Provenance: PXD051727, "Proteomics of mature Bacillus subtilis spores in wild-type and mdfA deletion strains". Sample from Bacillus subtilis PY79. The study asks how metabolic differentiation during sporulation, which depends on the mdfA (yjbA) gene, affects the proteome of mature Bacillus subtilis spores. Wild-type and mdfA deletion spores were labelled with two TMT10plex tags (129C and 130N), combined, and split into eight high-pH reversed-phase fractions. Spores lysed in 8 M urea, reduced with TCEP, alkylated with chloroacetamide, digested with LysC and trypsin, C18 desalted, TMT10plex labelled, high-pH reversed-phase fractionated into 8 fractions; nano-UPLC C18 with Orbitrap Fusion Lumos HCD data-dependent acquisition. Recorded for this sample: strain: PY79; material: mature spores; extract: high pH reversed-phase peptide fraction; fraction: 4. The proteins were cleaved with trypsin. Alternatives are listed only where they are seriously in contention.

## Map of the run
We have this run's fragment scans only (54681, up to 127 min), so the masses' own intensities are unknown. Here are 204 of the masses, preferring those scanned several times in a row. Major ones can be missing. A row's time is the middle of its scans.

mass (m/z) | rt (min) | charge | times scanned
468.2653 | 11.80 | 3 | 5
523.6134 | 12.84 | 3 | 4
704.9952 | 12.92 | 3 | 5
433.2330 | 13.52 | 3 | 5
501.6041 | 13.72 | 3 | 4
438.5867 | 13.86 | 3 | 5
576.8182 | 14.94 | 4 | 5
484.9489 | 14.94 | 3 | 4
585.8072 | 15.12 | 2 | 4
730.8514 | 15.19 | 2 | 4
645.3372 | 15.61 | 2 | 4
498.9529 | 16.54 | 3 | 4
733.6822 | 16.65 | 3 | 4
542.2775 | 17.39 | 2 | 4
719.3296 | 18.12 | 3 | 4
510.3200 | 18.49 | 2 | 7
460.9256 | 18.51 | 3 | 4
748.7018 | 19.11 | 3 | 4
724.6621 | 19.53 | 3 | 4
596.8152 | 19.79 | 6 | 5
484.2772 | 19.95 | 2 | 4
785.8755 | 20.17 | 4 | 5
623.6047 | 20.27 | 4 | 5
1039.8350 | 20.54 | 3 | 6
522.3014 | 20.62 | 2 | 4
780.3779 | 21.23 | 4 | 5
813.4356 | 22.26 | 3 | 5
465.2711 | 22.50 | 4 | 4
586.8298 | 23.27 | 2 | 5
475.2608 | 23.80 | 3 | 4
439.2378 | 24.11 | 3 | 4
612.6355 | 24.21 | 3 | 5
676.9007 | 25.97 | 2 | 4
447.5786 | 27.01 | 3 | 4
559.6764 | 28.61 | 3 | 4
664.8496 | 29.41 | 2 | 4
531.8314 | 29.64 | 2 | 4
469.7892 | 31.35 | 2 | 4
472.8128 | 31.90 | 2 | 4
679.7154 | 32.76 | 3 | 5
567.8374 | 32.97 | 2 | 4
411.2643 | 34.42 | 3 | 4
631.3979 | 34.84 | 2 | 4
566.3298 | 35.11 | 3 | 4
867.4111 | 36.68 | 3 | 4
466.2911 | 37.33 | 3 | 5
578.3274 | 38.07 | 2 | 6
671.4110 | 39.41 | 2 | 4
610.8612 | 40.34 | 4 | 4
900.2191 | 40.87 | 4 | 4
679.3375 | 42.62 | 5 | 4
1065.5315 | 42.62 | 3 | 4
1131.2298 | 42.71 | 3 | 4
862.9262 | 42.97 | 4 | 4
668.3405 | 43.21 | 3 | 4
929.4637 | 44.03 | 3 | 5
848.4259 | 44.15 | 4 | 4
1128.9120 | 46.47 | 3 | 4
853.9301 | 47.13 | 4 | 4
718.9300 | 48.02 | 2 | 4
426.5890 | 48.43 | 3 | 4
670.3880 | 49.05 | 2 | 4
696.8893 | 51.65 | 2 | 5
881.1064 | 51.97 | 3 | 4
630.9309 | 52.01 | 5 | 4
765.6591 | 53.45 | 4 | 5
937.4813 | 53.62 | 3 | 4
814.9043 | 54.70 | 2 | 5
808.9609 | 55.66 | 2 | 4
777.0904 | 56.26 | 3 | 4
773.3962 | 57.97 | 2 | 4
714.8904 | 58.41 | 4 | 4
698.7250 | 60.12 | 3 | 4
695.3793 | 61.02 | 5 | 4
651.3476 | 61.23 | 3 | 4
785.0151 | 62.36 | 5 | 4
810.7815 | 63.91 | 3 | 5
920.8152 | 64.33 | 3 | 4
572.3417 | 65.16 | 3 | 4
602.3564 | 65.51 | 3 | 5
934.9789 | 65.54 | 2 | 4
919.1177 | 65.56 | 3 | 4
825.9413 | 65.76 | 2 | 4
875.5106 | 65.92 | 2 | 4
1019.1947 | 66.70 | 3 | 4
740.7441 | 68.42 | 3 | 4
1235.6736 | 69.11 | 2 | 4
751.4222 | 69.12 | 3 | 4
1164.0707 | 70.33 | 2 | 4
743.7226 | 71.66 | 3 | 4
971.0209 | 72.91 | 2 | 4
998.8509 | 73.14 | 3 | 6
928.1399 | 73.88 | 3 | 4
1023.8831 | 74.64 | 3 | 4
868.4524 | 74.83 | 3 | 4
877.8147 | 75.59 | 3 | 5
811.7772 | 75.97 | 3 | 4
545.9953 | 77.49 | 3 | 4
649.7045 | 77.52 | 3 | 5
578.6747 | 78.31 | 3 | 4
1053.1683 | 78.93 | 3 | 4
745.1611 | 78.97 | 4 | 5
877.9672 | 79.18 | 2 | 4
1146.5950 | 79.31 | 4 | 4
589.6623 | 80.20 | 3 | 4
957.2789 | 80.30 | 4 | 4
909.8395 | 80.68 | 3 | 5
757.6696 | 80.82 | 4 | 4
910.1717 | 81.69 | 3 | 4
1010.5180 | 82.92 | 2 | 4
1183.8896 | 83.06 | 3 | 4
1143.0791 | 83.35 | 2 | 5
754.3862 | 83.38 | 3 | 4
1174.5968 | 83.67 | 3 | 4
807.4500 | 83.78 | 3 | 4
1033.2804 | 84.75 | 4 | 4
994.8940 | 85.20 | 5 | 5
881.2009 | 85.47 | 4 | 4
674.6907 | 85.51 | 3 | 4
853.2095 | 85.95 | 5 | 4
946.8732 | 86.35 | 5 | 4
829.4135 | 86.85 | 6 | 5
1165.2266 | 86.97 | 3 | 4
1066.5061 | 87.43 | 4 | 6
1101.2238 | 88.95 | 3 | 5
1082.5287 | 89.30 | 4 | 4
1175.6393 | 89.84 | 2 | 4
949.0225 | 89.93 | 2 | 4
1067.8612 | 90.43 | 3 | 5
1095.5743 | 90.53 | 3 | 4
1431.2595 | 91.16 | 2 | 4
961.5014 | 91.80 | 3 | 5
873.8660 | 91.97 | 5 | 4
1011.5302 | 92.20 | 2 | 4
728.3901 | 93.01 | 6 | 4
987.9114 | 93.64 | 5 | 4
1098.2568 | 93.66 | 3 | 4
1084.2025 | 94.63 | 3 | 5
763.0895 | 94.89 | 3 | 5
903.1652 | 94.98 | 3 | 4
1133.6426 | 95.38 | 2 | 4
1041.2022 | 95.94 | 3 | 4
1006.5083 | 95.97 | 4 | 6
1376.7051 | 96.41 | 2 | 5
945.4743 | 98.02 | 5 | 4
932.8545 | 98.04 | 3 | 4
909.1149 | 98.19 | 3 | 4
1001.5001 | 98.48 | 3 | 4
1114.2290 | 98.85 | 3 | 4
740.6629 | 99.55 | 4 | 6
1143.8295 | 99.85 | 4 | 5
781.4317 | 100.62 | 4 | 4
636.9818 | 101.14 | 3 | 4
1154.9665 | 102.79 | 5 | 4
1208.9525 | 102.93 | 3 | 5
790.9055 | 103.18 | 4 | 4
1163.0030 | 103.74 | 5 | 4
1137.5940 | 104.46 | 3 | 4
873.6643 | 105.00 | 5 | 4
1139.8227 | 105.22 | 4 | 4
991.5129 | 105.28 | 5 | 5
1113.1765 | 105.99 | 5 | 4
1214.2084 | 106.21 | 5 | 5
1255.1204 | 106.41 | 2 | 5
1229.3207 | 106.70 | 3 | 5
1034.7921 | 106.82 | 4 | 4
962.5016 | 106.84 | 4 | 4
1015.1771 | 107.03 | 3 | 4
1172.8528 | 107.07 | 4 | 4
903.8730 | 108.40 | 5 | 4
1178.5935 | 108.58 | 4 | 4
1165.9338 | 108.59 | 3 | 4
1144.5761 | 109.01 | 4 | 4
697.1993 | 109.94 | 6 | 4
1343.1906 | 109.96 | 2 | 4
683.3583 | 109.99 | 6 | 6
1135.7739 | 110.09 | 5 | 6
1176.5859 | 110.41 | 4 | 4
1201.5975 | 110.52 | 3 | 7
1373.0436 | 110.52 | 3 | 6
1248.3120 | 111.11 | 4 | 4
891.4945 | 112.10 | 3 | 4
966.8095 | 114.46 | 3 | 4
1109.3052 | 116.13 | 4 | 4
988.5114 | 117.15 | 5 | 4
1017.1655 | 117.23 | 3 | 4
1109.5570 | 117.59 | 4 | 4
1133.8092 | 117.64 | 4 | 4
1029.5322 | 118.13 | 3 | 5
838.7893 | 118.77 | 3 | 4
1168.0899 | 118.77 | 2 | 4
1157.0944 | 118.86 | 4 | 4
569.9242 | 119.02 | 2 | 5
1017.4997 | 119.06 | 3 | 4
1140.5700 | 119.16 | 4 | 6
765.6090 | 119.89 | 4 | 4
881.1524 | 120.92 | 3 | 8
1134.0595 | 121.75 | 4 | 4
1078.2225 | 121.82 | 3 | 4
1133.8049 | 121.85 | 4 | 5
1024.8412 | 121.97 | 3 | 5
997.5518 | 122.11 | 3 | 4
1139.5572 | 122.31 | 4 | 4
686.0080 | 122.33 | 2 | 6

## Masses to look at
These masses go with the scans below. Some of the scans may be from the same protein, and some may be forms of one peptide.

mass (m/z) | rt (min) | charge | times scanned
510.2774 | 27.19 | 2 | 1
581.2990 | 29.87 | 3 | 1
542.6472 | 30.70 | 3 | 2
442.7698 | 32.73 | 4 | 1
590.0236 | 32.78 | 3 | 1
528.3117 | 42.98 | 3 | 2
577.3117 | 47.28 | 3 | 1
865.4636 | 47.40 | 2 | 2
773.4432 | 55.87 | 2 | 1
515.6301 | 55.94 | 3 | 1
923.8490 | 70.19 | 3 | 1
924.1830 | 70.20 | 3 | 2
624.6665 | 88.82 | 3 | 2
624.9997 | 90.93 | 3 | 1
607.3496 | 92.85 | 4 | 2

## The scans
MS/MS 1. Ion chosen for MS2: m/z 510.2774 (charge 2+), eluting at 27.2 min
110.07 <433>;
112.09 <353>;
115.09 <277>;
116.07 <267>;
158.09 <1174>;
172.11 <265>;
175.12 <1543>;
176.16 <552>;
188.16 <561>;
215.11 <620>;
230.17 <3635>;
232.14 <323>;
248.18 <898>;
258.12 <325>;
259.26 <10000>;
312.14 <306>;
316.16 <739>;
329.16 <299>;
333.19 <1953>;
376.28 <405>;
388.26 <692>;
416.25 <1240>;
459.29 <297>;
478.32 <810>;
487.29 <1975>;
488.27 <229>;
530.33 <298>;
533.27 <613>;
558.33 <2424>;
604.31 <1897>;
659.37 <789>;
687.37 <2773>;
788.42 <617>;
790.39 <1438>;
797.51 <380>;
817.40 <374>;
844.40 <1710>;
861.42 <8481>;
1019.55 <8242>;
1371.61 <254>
Annotated peaks: y1 +R at 175.12 | y2 +G at 232.14 | y3 +T at 333.19 | y5 +AE at 533.27 | y6 +A at 604.31 | b1 +(tmt)-W at 416.25 | b2 +A at 487.29 | b3 +A at 558.33 | b4 +E at 687.37 | b5 +T at 788.42 | y1-NH3 at 158.09 | y2-NH3 at 215.11 | y3-NH3 at 316.16 | a1 at 388.26 | a2 at 459.29 | a3 at 530.33 | a4 at 659.37 | parent at 1019.55 | imm. R-NH3 at 112.09 | cleaved tag at 230.17
Candidate peptides:
1. (tmt)-WAAETGR (prob. 99%)
Source protein: Galactose-1-phosphate uridylyltransferase (galT, P39575)

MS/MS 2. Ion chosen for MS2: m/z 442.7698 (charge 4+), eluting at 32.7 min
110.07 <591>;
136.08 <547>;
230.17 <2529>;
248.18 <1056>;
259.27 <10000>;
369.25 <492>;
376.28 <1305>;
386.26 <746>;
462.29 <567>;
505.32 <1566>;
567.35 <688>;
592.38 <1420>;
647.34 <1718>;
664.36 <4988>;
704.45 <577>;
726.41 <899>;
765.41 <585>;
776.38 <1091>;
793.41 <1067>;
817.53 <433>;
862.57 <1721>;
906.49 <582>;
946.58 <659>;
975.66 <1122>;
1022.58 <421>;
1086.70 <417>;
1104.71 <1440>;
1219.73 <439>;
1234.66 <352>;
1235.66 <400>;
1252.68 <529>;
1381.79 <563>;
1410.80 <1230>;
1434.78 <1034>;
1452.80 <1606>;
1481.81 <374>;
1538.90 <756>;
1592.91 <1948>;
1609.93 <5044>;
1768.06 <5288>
Annotated peaks: y1 +K(tmt) at 376.28 | y2 +E at 505.32 | y4 +LK(tmt) at 975.66 | y5 +E at 1104.71 | y6 +D at 1219.73 | b3 +(tmt)-RYD at 664.36 | b4 +E at 793.41 | b5 +L at 906.49 | y5-H2O at 1086.70 | b3-NH3 at 647.34 | b4-NH3 at 776.38 | a4 at 765.41 | parent at 1768.06 | imm. Y at 136.08 | cleaved tag at 230.17
Candidate peptides:
1. (tmt)-RYDELK(tmt)EK(tmt) (prob. 99%)
Source protein: 6-phosphogluconate dehydrogenase, NAD(+)-dependent, decarboxylating (gntZ, P12013)

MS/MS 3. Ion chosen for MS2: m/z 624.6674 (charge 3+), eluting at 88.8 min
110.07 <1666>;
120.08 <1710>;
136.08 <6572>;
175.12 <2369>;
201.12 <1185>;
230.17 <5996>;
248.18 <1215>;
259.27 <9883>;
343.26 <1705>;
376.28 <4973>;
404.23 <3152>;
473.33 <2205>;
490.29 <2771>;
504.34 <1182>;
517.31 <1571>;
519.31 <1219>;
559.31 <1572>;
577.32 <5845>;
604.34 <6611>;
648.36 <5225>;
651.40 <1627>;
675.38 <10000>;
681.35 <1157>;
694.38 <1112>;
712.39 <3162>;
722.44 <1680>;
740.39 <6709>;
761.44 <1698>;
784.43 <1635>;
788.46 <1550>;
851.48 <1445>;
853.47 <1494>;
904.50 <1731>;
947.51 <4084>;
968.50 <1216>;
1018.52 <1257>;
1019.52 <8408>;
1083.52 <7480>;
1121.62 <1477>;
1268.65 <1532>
Annotated peaks: y1 +R at 175.12 | y4 +SAA at 404.23 | y5 +I at 517.31 | y6 +S at 604.34 | y7 +A at 675.38 | y8 +I at 788.46 | y10 +DD at 1018.52 | b1 +(tmt)-L at 343.26 | b2 +M(ox) at 490.29 | b3 +S at 577.32 | b4 +Y at 740.39 | b5 +I at 853.47 | b6 +D at 968.50 | b7 +D at 1083.52 | b3-H2O at 559.31 | b6-CH4SO at 904.50 | b7-CH4SO at 1019.52 | a4 at 712.39 | int(SI) at 201.12 | imm. Y at 136.08 | cleaved tag at 230.17
Candidate peptides:
1. (tmt)-LM(ox)SYIDDIASISAAR selected as M+1 (prob. 99%)
Source protein: Uncharacterized acyl-CoA thioester hydrolase YkhA (ykhA, P49851)

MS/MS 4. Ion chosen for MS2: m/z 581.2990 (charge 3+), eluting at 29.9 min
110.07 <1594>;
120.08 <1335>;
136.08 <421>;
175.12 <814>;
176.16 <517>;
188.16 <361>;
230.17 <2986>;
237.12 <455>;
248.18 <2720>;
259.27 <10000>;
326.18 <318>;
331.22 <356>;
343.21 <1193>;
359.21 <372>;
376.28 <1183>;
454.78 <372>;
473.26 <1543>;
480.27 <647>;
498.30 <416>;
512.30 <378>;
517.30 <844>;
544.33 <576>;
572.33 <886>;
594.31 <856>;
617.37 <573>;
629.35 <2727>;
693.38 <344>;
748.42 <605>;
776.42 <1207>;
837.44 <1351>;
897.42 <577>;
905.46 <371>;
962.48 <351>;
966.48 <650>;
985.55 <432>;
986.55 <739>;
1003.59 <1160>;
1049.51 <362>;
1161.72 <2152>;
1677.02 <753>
Annotated peaks: y1 +R at 175.12 | y3 +PA at 343.21 | y4 +H at 480.27 | y5 +N at 594.31 | y6 +V at 693.38 | y8 +GS at 837.44 | y9 +E at 966.48 | b1 +(tmt)-E at 359.21 | b2 +N at 473.26 | b4 +VG at 629.35 | b5 +F at 776.42 | b6 +E at 905.46 | b7 +G at 962.48 | b8 +S at 1049.51 | y3-NH3 at 326.18 | a1 at 331.22 | a3 at 544.33 | a5 at 748.42 | imm. H at 110.07 | imm. F at 120.08 | cleaved tag at 230.17
Candidate peptides:
1. (tmt)-ENVGFEGSVNHPAR (prob. 99%)
Source protein: Galactose-1-phosphate uridylyltransferase (galT, P39575)

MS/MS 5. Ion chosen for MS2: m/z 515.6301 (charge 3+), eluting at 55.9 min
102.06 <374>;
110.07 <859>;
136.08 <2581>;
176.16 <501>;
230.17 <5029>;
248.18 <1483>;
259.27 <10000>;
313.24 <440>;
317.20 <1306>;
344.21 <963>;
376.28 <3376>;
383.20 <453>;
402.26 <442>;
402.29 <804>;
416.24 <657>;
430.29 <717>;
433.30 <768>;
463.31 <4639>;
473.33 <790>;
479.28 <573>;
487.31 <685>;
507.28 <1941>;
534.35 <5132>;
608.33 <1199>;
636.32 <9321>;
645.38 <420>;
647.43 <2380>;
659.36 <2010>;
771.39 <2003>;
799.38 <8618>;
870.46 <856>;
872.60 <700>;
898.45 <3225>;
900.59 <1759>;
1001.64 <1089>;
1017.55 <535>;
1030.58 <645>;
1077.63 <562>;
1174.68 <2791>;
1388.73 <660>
Annotated peaks: y1 +K(tmt) at 376.28 | y2 +S at 463.31 | y3 +A at 534.35 | y4 +L at 647.43 | b1 +(tmt)-N at 344.21 | b2 +Y at 507.28 | b3 +E at 636.32 | b4 +Y at 799.38 | b5 +V at 898.45 | a2 at 479.28 | a3 at 608.33 | a4 at 771.39 | a5 at 870.46 | imm. E at 102.06 | imm. Y at 136.08 | cleaved tag at 230.17
Candidate peptides:
1. (tmt)-NYEYVLASK(tmt) (prob. 99%)
Source protein: Dipeptide transport system permease protein DppC (dppC, P26904)

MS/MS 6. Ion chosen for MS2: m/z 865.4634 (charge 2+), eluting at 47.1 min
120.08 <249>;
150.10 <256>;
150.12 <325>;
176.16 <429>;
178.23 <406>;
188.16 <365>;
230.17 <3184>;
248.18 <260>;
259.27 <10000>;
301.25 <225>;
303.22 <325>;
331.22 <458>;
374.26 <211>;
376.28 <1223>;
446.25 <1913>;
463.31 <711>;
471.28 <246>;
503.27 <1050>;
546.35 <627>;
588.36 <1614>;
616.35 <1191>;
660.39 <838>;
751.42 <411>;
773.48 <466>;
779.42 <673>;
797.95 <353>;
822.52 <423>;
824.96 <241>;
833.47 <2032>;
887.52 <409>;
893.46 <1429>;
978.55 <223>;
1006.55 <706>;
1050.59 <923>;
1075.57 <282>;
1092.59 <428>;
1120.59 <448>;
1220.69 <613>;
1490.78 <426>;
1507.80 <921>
Annotated peaks: y1 +K(tmt) at 376.28 | y2 +S at 463.31 | b1 +(tmt)-T at 331.22 | b2 +D at 446.25 | b3 +G at 503.27 | b4 +I at 616.35 | b5 +Y at 779.42 | b6 +N at 893.46 | b7 +L at 1006.55 | b8 +N at 1120.59 | y3-CH4SO at 546.35 | y4-CH4SO at 660.39 | y5-CH4SO at 773.48 | y6-CH4SO at 887.52 | y7-CH4SO at 1050.59 | y9-CH4SO at 1220.69 | a1 at 303.22 | a4 at 588.36 | a5 at 751.42 | a7 at 978.55 | a8 at 1092.59 | parent-CH4SO(2+) at 833.47 | cleaved tag at 230.17
Candidate peptides:
1. (tmt)-TDGIYNLNM(ox)SK(tmt) (prob. 99%)
Source protein: Putative cytochrome bd menaquinol oxidase subunit II (ythB, O34505)

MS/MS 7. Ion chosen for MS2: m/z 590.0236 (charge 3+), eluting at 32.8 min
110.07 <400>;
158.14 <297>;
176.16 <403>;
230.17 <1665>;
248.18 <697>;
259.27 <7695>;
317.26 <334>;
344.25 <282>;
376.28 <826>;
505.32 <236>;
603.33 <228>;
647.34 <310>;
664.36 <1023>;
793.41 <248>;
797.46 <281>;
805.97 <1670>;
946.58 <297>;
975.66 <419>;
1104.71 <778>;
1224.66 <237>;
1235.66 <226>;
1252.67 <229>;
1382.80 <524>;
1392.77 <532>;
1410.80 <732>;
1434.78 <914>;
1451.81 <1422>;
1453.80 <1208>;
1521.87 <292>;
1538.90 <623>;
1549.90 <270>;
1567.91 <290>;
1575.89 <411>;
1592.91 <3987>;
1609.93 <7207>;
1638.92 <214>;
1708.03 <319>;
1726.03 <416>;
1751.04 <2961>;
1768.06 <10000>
Same neutral mass as scan 2, at another charge and at about the same time. Shared peaks include that scan's b3, b4, y1, y2, y4 and y5.
Annotated peaks: y1 +K(tmt) at 376.28 | y2 +E at 505.32 | y4 +LK(tmt) at 975.66 | y5 +E at 1104.71 | y7 +YD at 1382.80 | b3 +(tmt)-RYD at 664.36 | b4 +E at 793.41 | b3-NH3 at 647.34 | parent at 1768.06 | cleaved tag at 230.17
Candidate peptides:
1. (tmt)-RYDELK(tmt)EK(tmt) (prob. 90%)
Source protein: 6-phosphogluconate dehydrogenase, NAD(+)-dependent, decarboxylating (gntZ, P12013)

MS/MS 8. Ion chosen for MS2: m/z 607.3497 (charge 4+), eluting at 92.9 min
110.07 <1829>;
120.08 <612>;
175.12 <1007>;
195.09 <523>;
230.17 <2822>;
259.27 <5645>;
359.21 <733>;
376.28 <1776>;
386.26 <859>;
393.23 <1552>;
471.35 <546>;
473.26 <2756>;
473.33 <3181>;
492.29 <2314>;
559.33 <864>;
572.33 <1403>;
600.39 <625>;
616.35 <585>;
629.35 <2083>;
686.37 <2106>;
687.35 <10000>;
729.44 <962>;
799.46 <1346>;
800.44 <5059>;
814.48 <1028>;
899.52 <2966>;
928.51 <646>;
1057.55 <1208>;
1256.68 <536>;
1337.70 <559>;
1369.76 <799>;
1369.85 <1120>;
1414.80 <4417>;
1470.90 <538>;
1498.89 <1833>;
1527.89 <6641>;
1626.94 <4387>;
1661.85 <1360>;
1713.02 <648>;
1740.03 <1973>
Annotated peaks: y1 +R at 175.12 | y3 +FA at 393.23 | y4 +V at 492.29 | y5 +H at 629.35 | y6 +G at 686.37 | y7 +L at 799.46 | y9 +EE at 1057.55 | y10 +K(tmt) at 1414.80 | y11 +I at 1527.89 | y13 +LV at 1740.03 | b1 +(tmt)-E at 359.21 | b2 +N at 473.26 | b3 +V at 572.33 | b4 +D at 687.35 | b5 +L at 800.44 | b8 +VIK(tmt) at 1369.85 | b9 +E at 1498.89 | b10(2+) +E at 814.48 | a9 at 1470.90 | int(GH) at 195.09 | int(IK(tmt)) at 471.35 | int(IK(tmt)E) at 600.39 | int(K(tmt)EE) at 616.35 | int(IK(tmt)EE) at 729.44 | imm. H at 110.07 | imm. F at 120.08 | cleaved tag at 230.17
Candidate peptides:
1. (tmt)-ENVDLVIK(tmt)EELGHVFAR (prob. 99%)
Source protein: Galactose-1-phosphate uridylyltransferase (galT, P39575)

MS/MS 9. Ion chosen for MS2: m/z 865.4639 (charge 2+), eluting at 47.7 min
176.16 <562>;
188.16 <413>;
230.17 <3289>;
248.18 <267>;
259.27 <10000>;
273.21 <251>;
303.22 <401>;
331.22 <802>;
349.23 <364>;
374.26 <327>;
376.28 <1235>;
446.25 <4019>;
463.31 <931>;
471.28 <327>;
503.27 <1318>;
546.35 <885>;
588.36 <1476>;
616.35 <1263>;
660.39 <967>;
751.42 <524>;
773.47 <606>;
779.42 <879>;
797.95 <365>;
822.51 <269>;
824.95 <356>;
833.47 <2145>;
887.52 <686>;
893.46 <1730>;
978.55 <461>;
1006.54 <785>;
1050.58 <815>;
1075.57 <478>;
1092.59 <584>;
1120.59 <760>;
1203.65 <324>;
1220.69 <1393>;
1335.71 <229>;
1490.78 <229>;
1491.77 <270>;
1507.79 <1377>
The same precursor as scan 6. Recurring here: that scan's b3, b4, b5, b6, b7, b8, y1 and y2.
Annotated peaks: y1 +K(tmt) at 376.28 | y2 +S at 463.31 | b1 +(tmt)-T at 331.22 | b2 +D at 446.25 | b3 +G at 503.27 | b4 +I at 616.35 | b5 +Y at 779.42 | b6 +N at 893.46 | b7 +L at 1006.54 | b8 +N at 1120.59 | y3-CH4SO at 546.35 | y4-CH4SO at 660.39 | y5-CH4SO at 773.47 | y6-CH4SO at 887.52 | y7-CH4SO at 1050.58 | y9-CH4SO at 1220.69 | y10-CH4SO at 1335.71 | a1 at 303.22 | a4 at 588.36 | a5 at 751.42 | a7 at 978.55 | a8 at 1092.59 | parent-CH4SO(2+) at 833.47 | cleaved tag at 230.17
Candidate peptides:
1. (tmt)-TDGIYNLNM(ox)SK(tmt) (prob. 99%)
Source protein: Putative cytochrome bd menaquinol oxidase subunit II (ythB, O34505)

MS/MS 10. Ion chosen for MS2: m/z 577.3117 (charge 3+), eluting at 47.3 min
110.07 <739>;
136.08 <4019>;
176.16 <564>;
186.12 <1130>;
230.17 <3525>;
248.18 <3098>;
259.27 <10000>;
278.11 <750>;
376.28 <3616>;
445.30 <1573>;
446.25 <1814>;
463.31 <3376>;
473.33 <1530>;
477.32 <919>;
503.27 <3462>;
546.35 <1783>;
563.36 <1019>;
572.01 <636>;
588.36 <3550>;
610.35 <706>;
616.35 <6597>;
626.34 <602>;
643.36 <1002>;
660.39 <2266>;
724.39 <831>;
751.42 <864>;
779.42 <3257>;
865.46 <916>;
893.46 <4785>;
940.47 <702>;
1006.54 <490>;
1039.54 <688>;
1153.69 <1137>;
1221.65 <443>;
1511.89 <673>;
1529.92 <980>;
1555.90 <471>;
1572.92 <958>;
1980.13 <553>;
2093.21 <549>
Same neutral mass as scan 9, in a different charge state and at about the same time. The peaks in common include scan 9's b2, b3, b4, b5, b6, b7, y1 and y2.
Annotated peaks: y1 +K(tmt) at 376.28 | y2 +S at 463.31 | y3 +M(ox) at 610.35 | y4 +N at 724.39 | b2 +(tmt)-TD at 446.25 | b3 +G at 503.27 | b4 +I at 616.35 | b5 +Y at 779.42 | b6 +N at 893.46 | b7 +L at 1006.54 | y2-H2O at 445.30 | y3-CH4SO at 546.35 | y4-CH4SO at 660.39 | a4 at 588.36 | a5 at 751.42 | parent(2+) at 865.46 | int(YN) at 278.11 | imm. Y at 136.08 | cleaved tag at 230.17
Candidate peptides:
1. (tmt)-TDGIYNLNM(ox)SK(tmt) (prob. 99%)
Source protein: Putative cytochrome bd menaquinol oxidase subunit II (ythB, O34505)

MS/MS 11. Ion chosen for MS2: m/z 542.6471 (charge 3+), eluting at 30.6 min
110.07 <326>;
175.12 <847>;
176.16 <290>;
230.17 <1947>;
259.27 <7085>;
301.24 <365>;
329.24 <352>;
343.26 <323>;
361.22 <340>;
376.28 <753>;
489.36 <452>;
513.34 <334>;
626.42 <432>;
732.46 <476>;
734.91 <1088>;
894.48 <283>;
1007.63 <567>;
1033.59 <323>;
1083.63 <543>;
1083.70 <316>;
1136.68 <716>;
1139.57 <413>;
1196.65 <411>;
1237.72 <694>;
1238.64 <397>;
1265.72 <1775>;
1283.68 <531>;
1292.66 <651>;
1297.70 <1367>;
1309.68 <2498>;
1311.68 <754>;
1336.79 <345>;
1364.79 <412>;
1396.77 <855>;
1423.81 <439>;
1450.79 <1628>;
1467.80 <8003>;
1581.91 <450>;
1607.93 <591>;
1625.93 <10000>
Annotated peaks: y1 +R at 175.12 | y3 +VS at 361.22 | y7 at 1033.59 | y8 +Y at 1196.65 | y9 +T at 1297.70 | b1 +(tmt)-V at 329.24 | b5 at 1007.63 | b6 +E at 1136.68 | b7 +E at 1265.72 | b8 +V at 1364.79 | a1 at 301.24 | a7 at 1237.72 | a8 at 1336.79 | parent at 1625.93 | cleaved tag at 230.17
Candidate peptides:
1. (tmt)-VTYGK(tmt)EEVSR (prob. 90%)
Source protein: Cell division protein FtsX (ftsX, O34876)

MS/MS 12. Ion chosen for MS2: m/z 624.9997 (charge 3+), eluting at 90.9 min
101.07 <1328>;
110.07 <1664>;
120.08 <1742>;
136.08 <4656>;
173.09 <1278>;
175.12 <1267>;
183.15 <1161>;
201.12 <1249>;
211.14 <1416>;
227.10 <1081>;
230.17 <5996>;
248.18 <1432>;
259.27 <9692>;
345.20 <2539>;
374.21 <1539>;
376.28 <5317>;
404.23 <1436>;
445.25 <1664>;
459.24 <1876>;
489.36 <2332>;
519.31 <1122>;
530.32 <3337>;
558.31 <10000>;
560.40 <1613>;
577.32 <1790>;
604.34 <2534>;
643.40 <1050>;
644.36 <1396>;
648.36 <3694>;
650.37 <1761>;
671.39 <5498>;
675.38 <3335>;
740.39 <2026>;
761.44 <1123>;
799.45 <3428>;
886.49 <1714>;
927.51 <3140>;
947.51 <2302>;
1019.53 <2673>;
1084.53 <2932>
Annotated peaks: y1 +R at 175.12 | y4 +SAA at 404.23 | y6 +SI at 604.34 | y7 +A at 675.38 | b3 +(tmt)-LM(ox)S at 577.32 | b4 +Y at 740.39 | b7-CH4SO at 1019.53 | imm. Y at 136.08 | cleaved tag at 230.17
Candidate peptides:
1. (tmt)-LM(ox)SYIDDIASISAAR selected as M+2 (prob. 85%)
Source protein: Uncharacterized acyl-CoA thioester hydrolase YkhA (ykhA, P49851)

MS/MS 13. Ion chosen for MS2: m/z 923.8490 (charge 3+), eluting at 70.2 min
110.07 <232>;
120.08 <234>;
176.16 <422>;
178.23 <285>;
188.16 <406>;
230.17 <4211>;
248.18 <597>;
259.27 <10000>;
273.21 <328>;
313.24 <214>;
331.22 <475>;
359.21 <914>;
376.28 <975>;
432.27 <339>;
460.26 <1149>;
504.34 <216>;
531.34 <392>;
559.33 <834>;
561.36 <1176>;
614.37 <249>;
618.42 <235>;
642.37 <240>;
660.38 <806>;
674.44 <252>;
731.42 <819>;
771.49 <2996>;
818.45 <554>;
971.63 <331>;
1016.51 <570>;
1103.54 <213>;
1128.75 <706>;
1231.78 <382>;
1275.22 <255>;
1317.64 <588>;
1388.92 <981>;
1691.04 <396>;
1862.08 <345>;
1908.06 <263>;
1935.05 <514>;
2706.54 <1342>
Annotated peaks: y1 +K(tmt) at 376.28 | y2 +Q at 504.34 | y3 +G at 561.36 | y4 +I at 674.44 | y5 +P at 771.49 | y6 +K(tmt) at 1128.75 | b1 +(tmt)-E at 359.21 | b2 +T at 460.26 | b3 +V at 559.33 | b4 +T at 660.38 | b5 +A at 731.42 | b6 +S at 818.45 | b4-H2O at 642.37 | b8-CH4SO at 1016.51 | b9-CH4SO at 1103.54 | b11-CH4SO at 1317.64 | b14-CH4SO at 1935.05 | a1 at 331.22 | a2 at 432.27 | a3 at 531.34 | int(FLK(tmt)) at 618.42 | imm. F at 120.08 | cleaved tag at 230.17
Candidate peptides:
1. (tmt)-ETVTASM(ox)DSVDFLK(tmt)PIGQK(tmt) (prob. 99%)
Source protein: Uncharacterized acyl-CoA thioester hydrolase YkhA (ykhA, P49851)

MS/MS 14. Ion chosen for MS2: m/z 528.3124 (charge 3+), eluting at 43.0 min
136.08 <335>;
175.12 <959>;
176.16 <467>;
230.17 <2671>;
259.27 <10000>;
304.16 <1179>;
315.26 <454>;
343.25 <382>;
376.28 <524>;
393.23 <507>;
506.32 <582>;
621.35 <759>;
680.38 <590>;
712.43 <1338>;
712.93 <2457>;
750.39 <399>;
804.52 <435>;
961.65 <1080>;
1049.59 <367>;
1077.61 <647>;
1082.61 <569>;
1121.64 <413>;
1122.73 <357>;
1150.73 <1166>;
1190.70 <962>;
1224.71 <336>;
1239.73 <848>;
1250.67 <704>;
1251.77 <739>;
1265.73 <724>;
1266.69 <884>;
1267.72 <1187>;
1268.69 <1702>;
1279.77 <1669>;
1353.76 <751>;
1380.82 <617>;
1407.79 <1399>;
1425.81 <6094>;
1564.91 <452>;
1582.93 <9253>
Annotated peaks: y1 +R at 175.12 | y2 +E at 304.16 | y7 at 1077.61 | y8 +L at 1190.70 | b1 +(tmt)-Y at 393.23 | b2 +L at 506.32 | b4 +SS at 680.38 | b6 +LK(tmt) at 1150.73 | b7 +E at 1279.77 | a6 at 1122.73 | a7 at 1251.77 | parent at 1582.93 | imm. Y at 136.08 | cleaved tag at 230.17
Candidate peptides:
1. (tmt)-YLSSLK(tmt)EER (prob. 99%)
Source protein: 6-phosphogluconate dehydrogenase, NAD(+)-dependent, decarboxylating (gntZ, P12013)

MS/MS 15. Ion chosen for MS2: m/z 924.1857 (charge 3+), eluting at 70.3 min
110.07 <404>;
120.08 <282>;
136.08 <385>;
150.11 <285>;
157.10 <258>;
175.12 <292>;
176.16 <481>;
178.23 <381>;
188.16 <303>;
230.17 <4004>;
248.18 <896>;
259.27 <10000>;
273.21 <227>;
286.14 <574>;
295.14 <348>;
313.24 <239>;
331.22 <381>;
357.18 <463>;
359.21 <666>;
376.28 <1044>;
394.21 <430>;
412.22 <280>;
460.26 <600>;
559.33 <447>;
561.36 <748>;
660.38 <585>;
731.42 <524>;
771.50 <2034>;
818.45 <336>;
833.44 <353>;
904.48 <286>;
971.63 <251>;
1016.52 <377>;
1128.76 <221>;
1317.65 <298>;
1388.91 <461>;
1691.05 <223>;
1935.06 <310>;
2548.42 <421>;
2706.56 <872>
Annotated peaks: y1 +K(tmt) at 376.28 | y3 +GQ at 561.36 | y5 +PI at 771.50 | y6 +K(tmt) at 1128.76 | y8 +FL at 1388.91 | b1 +(tmt)-E at 359.21 | b2 +T at 460.26 | b3 +V at 559.33 | b4 +T at 660.38 | b5 +A at 731.42 | b6 +S at 818.45 | y13-NH3 at 1935.06 | b8-CH4SO at 1016.52 | b11-CH4SO at 1317.65 | a1 at 331.22 | imm. F at 120.08 | cleaved tag at 230.17
Candidate peptides:
1. (tmt)-ETVTASM(ox)DSVDFLK(tmt)PIGQK(tmt) selected as M+1 (prob. 99%)
Source protein: Uncharacterized acyl-CoA thioester hydrolase YkhA (ykhA, P49851)

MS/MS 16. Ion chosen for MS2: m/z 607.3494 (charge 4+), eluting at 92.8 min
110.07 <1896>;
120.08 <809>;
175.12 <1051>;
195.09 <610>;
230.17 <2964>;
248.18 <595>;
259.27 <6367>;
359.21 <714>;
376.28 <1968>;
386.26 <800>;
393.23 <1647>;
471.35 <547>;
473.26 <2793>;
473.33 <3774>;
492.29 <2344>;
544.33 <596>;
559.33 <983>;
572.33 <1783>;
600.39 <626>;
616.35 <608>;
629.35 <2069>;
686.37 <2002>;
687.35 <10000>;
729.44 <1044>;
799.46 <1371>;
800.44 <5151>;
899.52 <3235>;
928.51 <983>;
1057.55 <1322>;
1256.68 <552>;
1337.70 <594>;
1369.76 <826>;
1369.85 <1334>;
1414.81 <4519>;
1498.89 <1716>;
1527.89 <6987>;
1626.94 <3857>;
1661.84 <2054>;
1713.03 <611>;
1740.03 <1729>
The same precursor as scan 8 and at about the same time. The peaks in common include scan 8's y3, y4, y5, y6, y7, y9, y10 and y11.
Annotated peaks: y1 +R at 175.12 | y3 +FA at 393.23 | y4 +V at 492.29 | y5 +H at 629.35 | y6 +G at 686.37 | y7 +L at 799.46 | y8 +E at 928.51 | y9 +E at 1057.55 | y10 +K(tmt) at 1414.81 | y11 +I at 1527.89 | b1 +(tmt)-E at 359.21 | b2 +N at 473.26 | b3 +V at 572.33 | b4 +D at 687.35 | b5 +L at 800.44 | b8 +VIK(tmt) at 1369.85 | b9 +E at 1498.89 | a3 at 544.33 | int(GH) at 195.09 | int(IK(tmt)) at 471.35 | int(IK(tmt)E) at 600.39 | int(K(tmt)EE) at 616.35 | int(IK(tmt)EE) at 729.44 | imm. H at 110.07 | imm. F at 120.08 | cleaved tag at 230.17
Candidate peptides:
1. (tmt)-ENVDLVIK(tmt)EELGHVFAR (prob. 99%)
Source protein: Galactose-1-phosphate uridylyltransferase (galT, P39575)

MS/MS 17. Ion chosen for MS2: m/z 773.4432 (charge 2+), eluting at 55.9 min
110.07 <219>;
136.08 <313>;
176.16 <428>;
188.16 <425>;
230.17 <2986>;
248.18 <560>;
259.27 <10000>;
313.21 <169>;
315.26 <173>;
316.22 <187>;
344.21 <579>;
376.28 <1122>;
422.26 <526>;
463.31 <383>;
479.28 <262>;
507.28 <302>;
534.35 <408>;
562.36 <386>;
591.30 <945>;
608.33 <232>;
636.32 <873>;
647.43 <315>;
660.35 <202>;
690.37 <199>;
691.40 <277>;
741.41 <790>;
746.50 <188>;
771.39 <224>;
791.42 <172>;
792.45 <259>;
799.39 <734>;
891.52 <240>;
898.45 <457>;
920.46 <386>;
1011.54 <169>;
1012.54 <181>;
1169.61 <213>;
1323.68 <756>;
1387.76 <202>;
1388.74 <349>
Annotated peaks: y1 +K(tmt) at 376.28 | y2 +S at 463.31 | y3 +A at 534.35 | y4 +L at 647.43 | y5 +V at 746.50 | b1 +(tmt)-N at 344.21 | b2 +Y at 507.28 | b3 +E at 636.32 | b4 +Y at 799.39 | b5 +V at 898.45 | b6 +L at 1011.54 | b8 +AS at 1169.61 | a1 at 316.22 | a2 at 479.28 | a3 at 608.33 | a4 at 771.39 | imm. Y at 136.08 | cleaved tag at 230.17 | b6 iso1 at 1012.54
Candidate peptides:
1. (tmt)-NYEYVLASK(tmt) selected as M+1 (prob. 99%)
Source protein: Dipeptide transport system permease protein DppC (dppC, P26904)

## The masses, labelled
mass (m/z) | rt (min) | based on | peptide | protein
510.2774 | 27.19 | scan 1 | (tmt)-WAAETGR | galT
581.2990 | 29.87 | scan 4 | (tmt)-ENVGFEGSVNHPAR | galT
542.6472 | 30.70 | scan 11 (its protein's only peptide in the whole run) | (tmt)-VTYGK(tmt)EEVSR | ftsX (rests on one peptide)
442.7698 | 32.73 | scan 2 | (tmt)-RYDELK(tmt)EK(tmt) | gntZ
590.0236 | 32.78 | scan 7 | (tmt)-RYDELK(tmt)EK(tmt) | gntZ
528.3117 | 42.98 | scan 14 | (tmt)-YLSSLK(tmt)EER | gntZ
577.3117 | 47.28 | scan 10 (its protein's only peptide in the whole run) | (tmt)-TDGIYNLNM(ox)SK(tmt) | ythB (rests on one peptide)
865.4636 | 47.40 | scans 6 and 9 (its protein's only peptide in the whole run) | (tmt)-TDGIYNLNM(ox)SK(tmt) | ythB (rests on one peptide)
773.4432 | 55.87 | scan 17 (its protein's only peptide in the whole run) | (tmt)-NYEYVLASK(tmt) selected as M+1 | dppC (rests on one peptide)
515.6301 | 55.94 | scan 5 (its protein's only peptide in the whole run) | (tmt)-NYEYVLASK(tmt) | dppC (rests on one peptide)
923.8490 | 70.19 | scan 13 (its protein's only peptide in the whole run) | (tmt)-ETVTASM(ox)DSVDFLK(tmt)PIGQK(tmt) | ykhA (rests on one peptide)
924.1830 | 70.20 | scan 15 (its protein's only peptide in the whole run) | (tmt)-ETVTASM(ox)DSVDFLK(tmt)PIGQK(tmt) selected as M+1 | ykhA (rests on one peptide)
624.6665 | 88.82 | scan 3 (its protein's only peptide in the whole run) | (tmt)-LM(ox)SYIDDIASISAAR selected as M+1 | ykhA (rests on one peptide)
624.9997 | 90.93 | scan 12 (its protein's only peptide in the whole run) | (tmt)-LM(ox)SYIDDIASISAAR selected as M+2 | ykhA (rests on one peptide)
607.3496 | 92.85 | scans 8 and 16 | (tmt)-ENVDLVIK(tmt)EELGHVFAR | galT

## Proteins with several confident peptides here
- Scans 1, 4, 8 and 16: 3 peptides of Galactose-1-phosphate uridylyltransferase (galT, P39575). These scans cover residues 65-71, 183-196 and 462-478 of its 513 residues.
- Scans 2, 7 and 14: 2 peptides of 6-phosphogluconate dehydrogenase, NAD(+)-dependent, decarboxylating (gntZ, P12013). These scans cover residues 110-117 and 287-295 of its 468 residues.
- Scans 3, 12, 13 and 15: 2 peptides of Uncharacterized acyl-CoA thioester hydrolase YkhA (ykhA, P49851). These scans cover residues 36-50 and 55-73 of its 172 residues.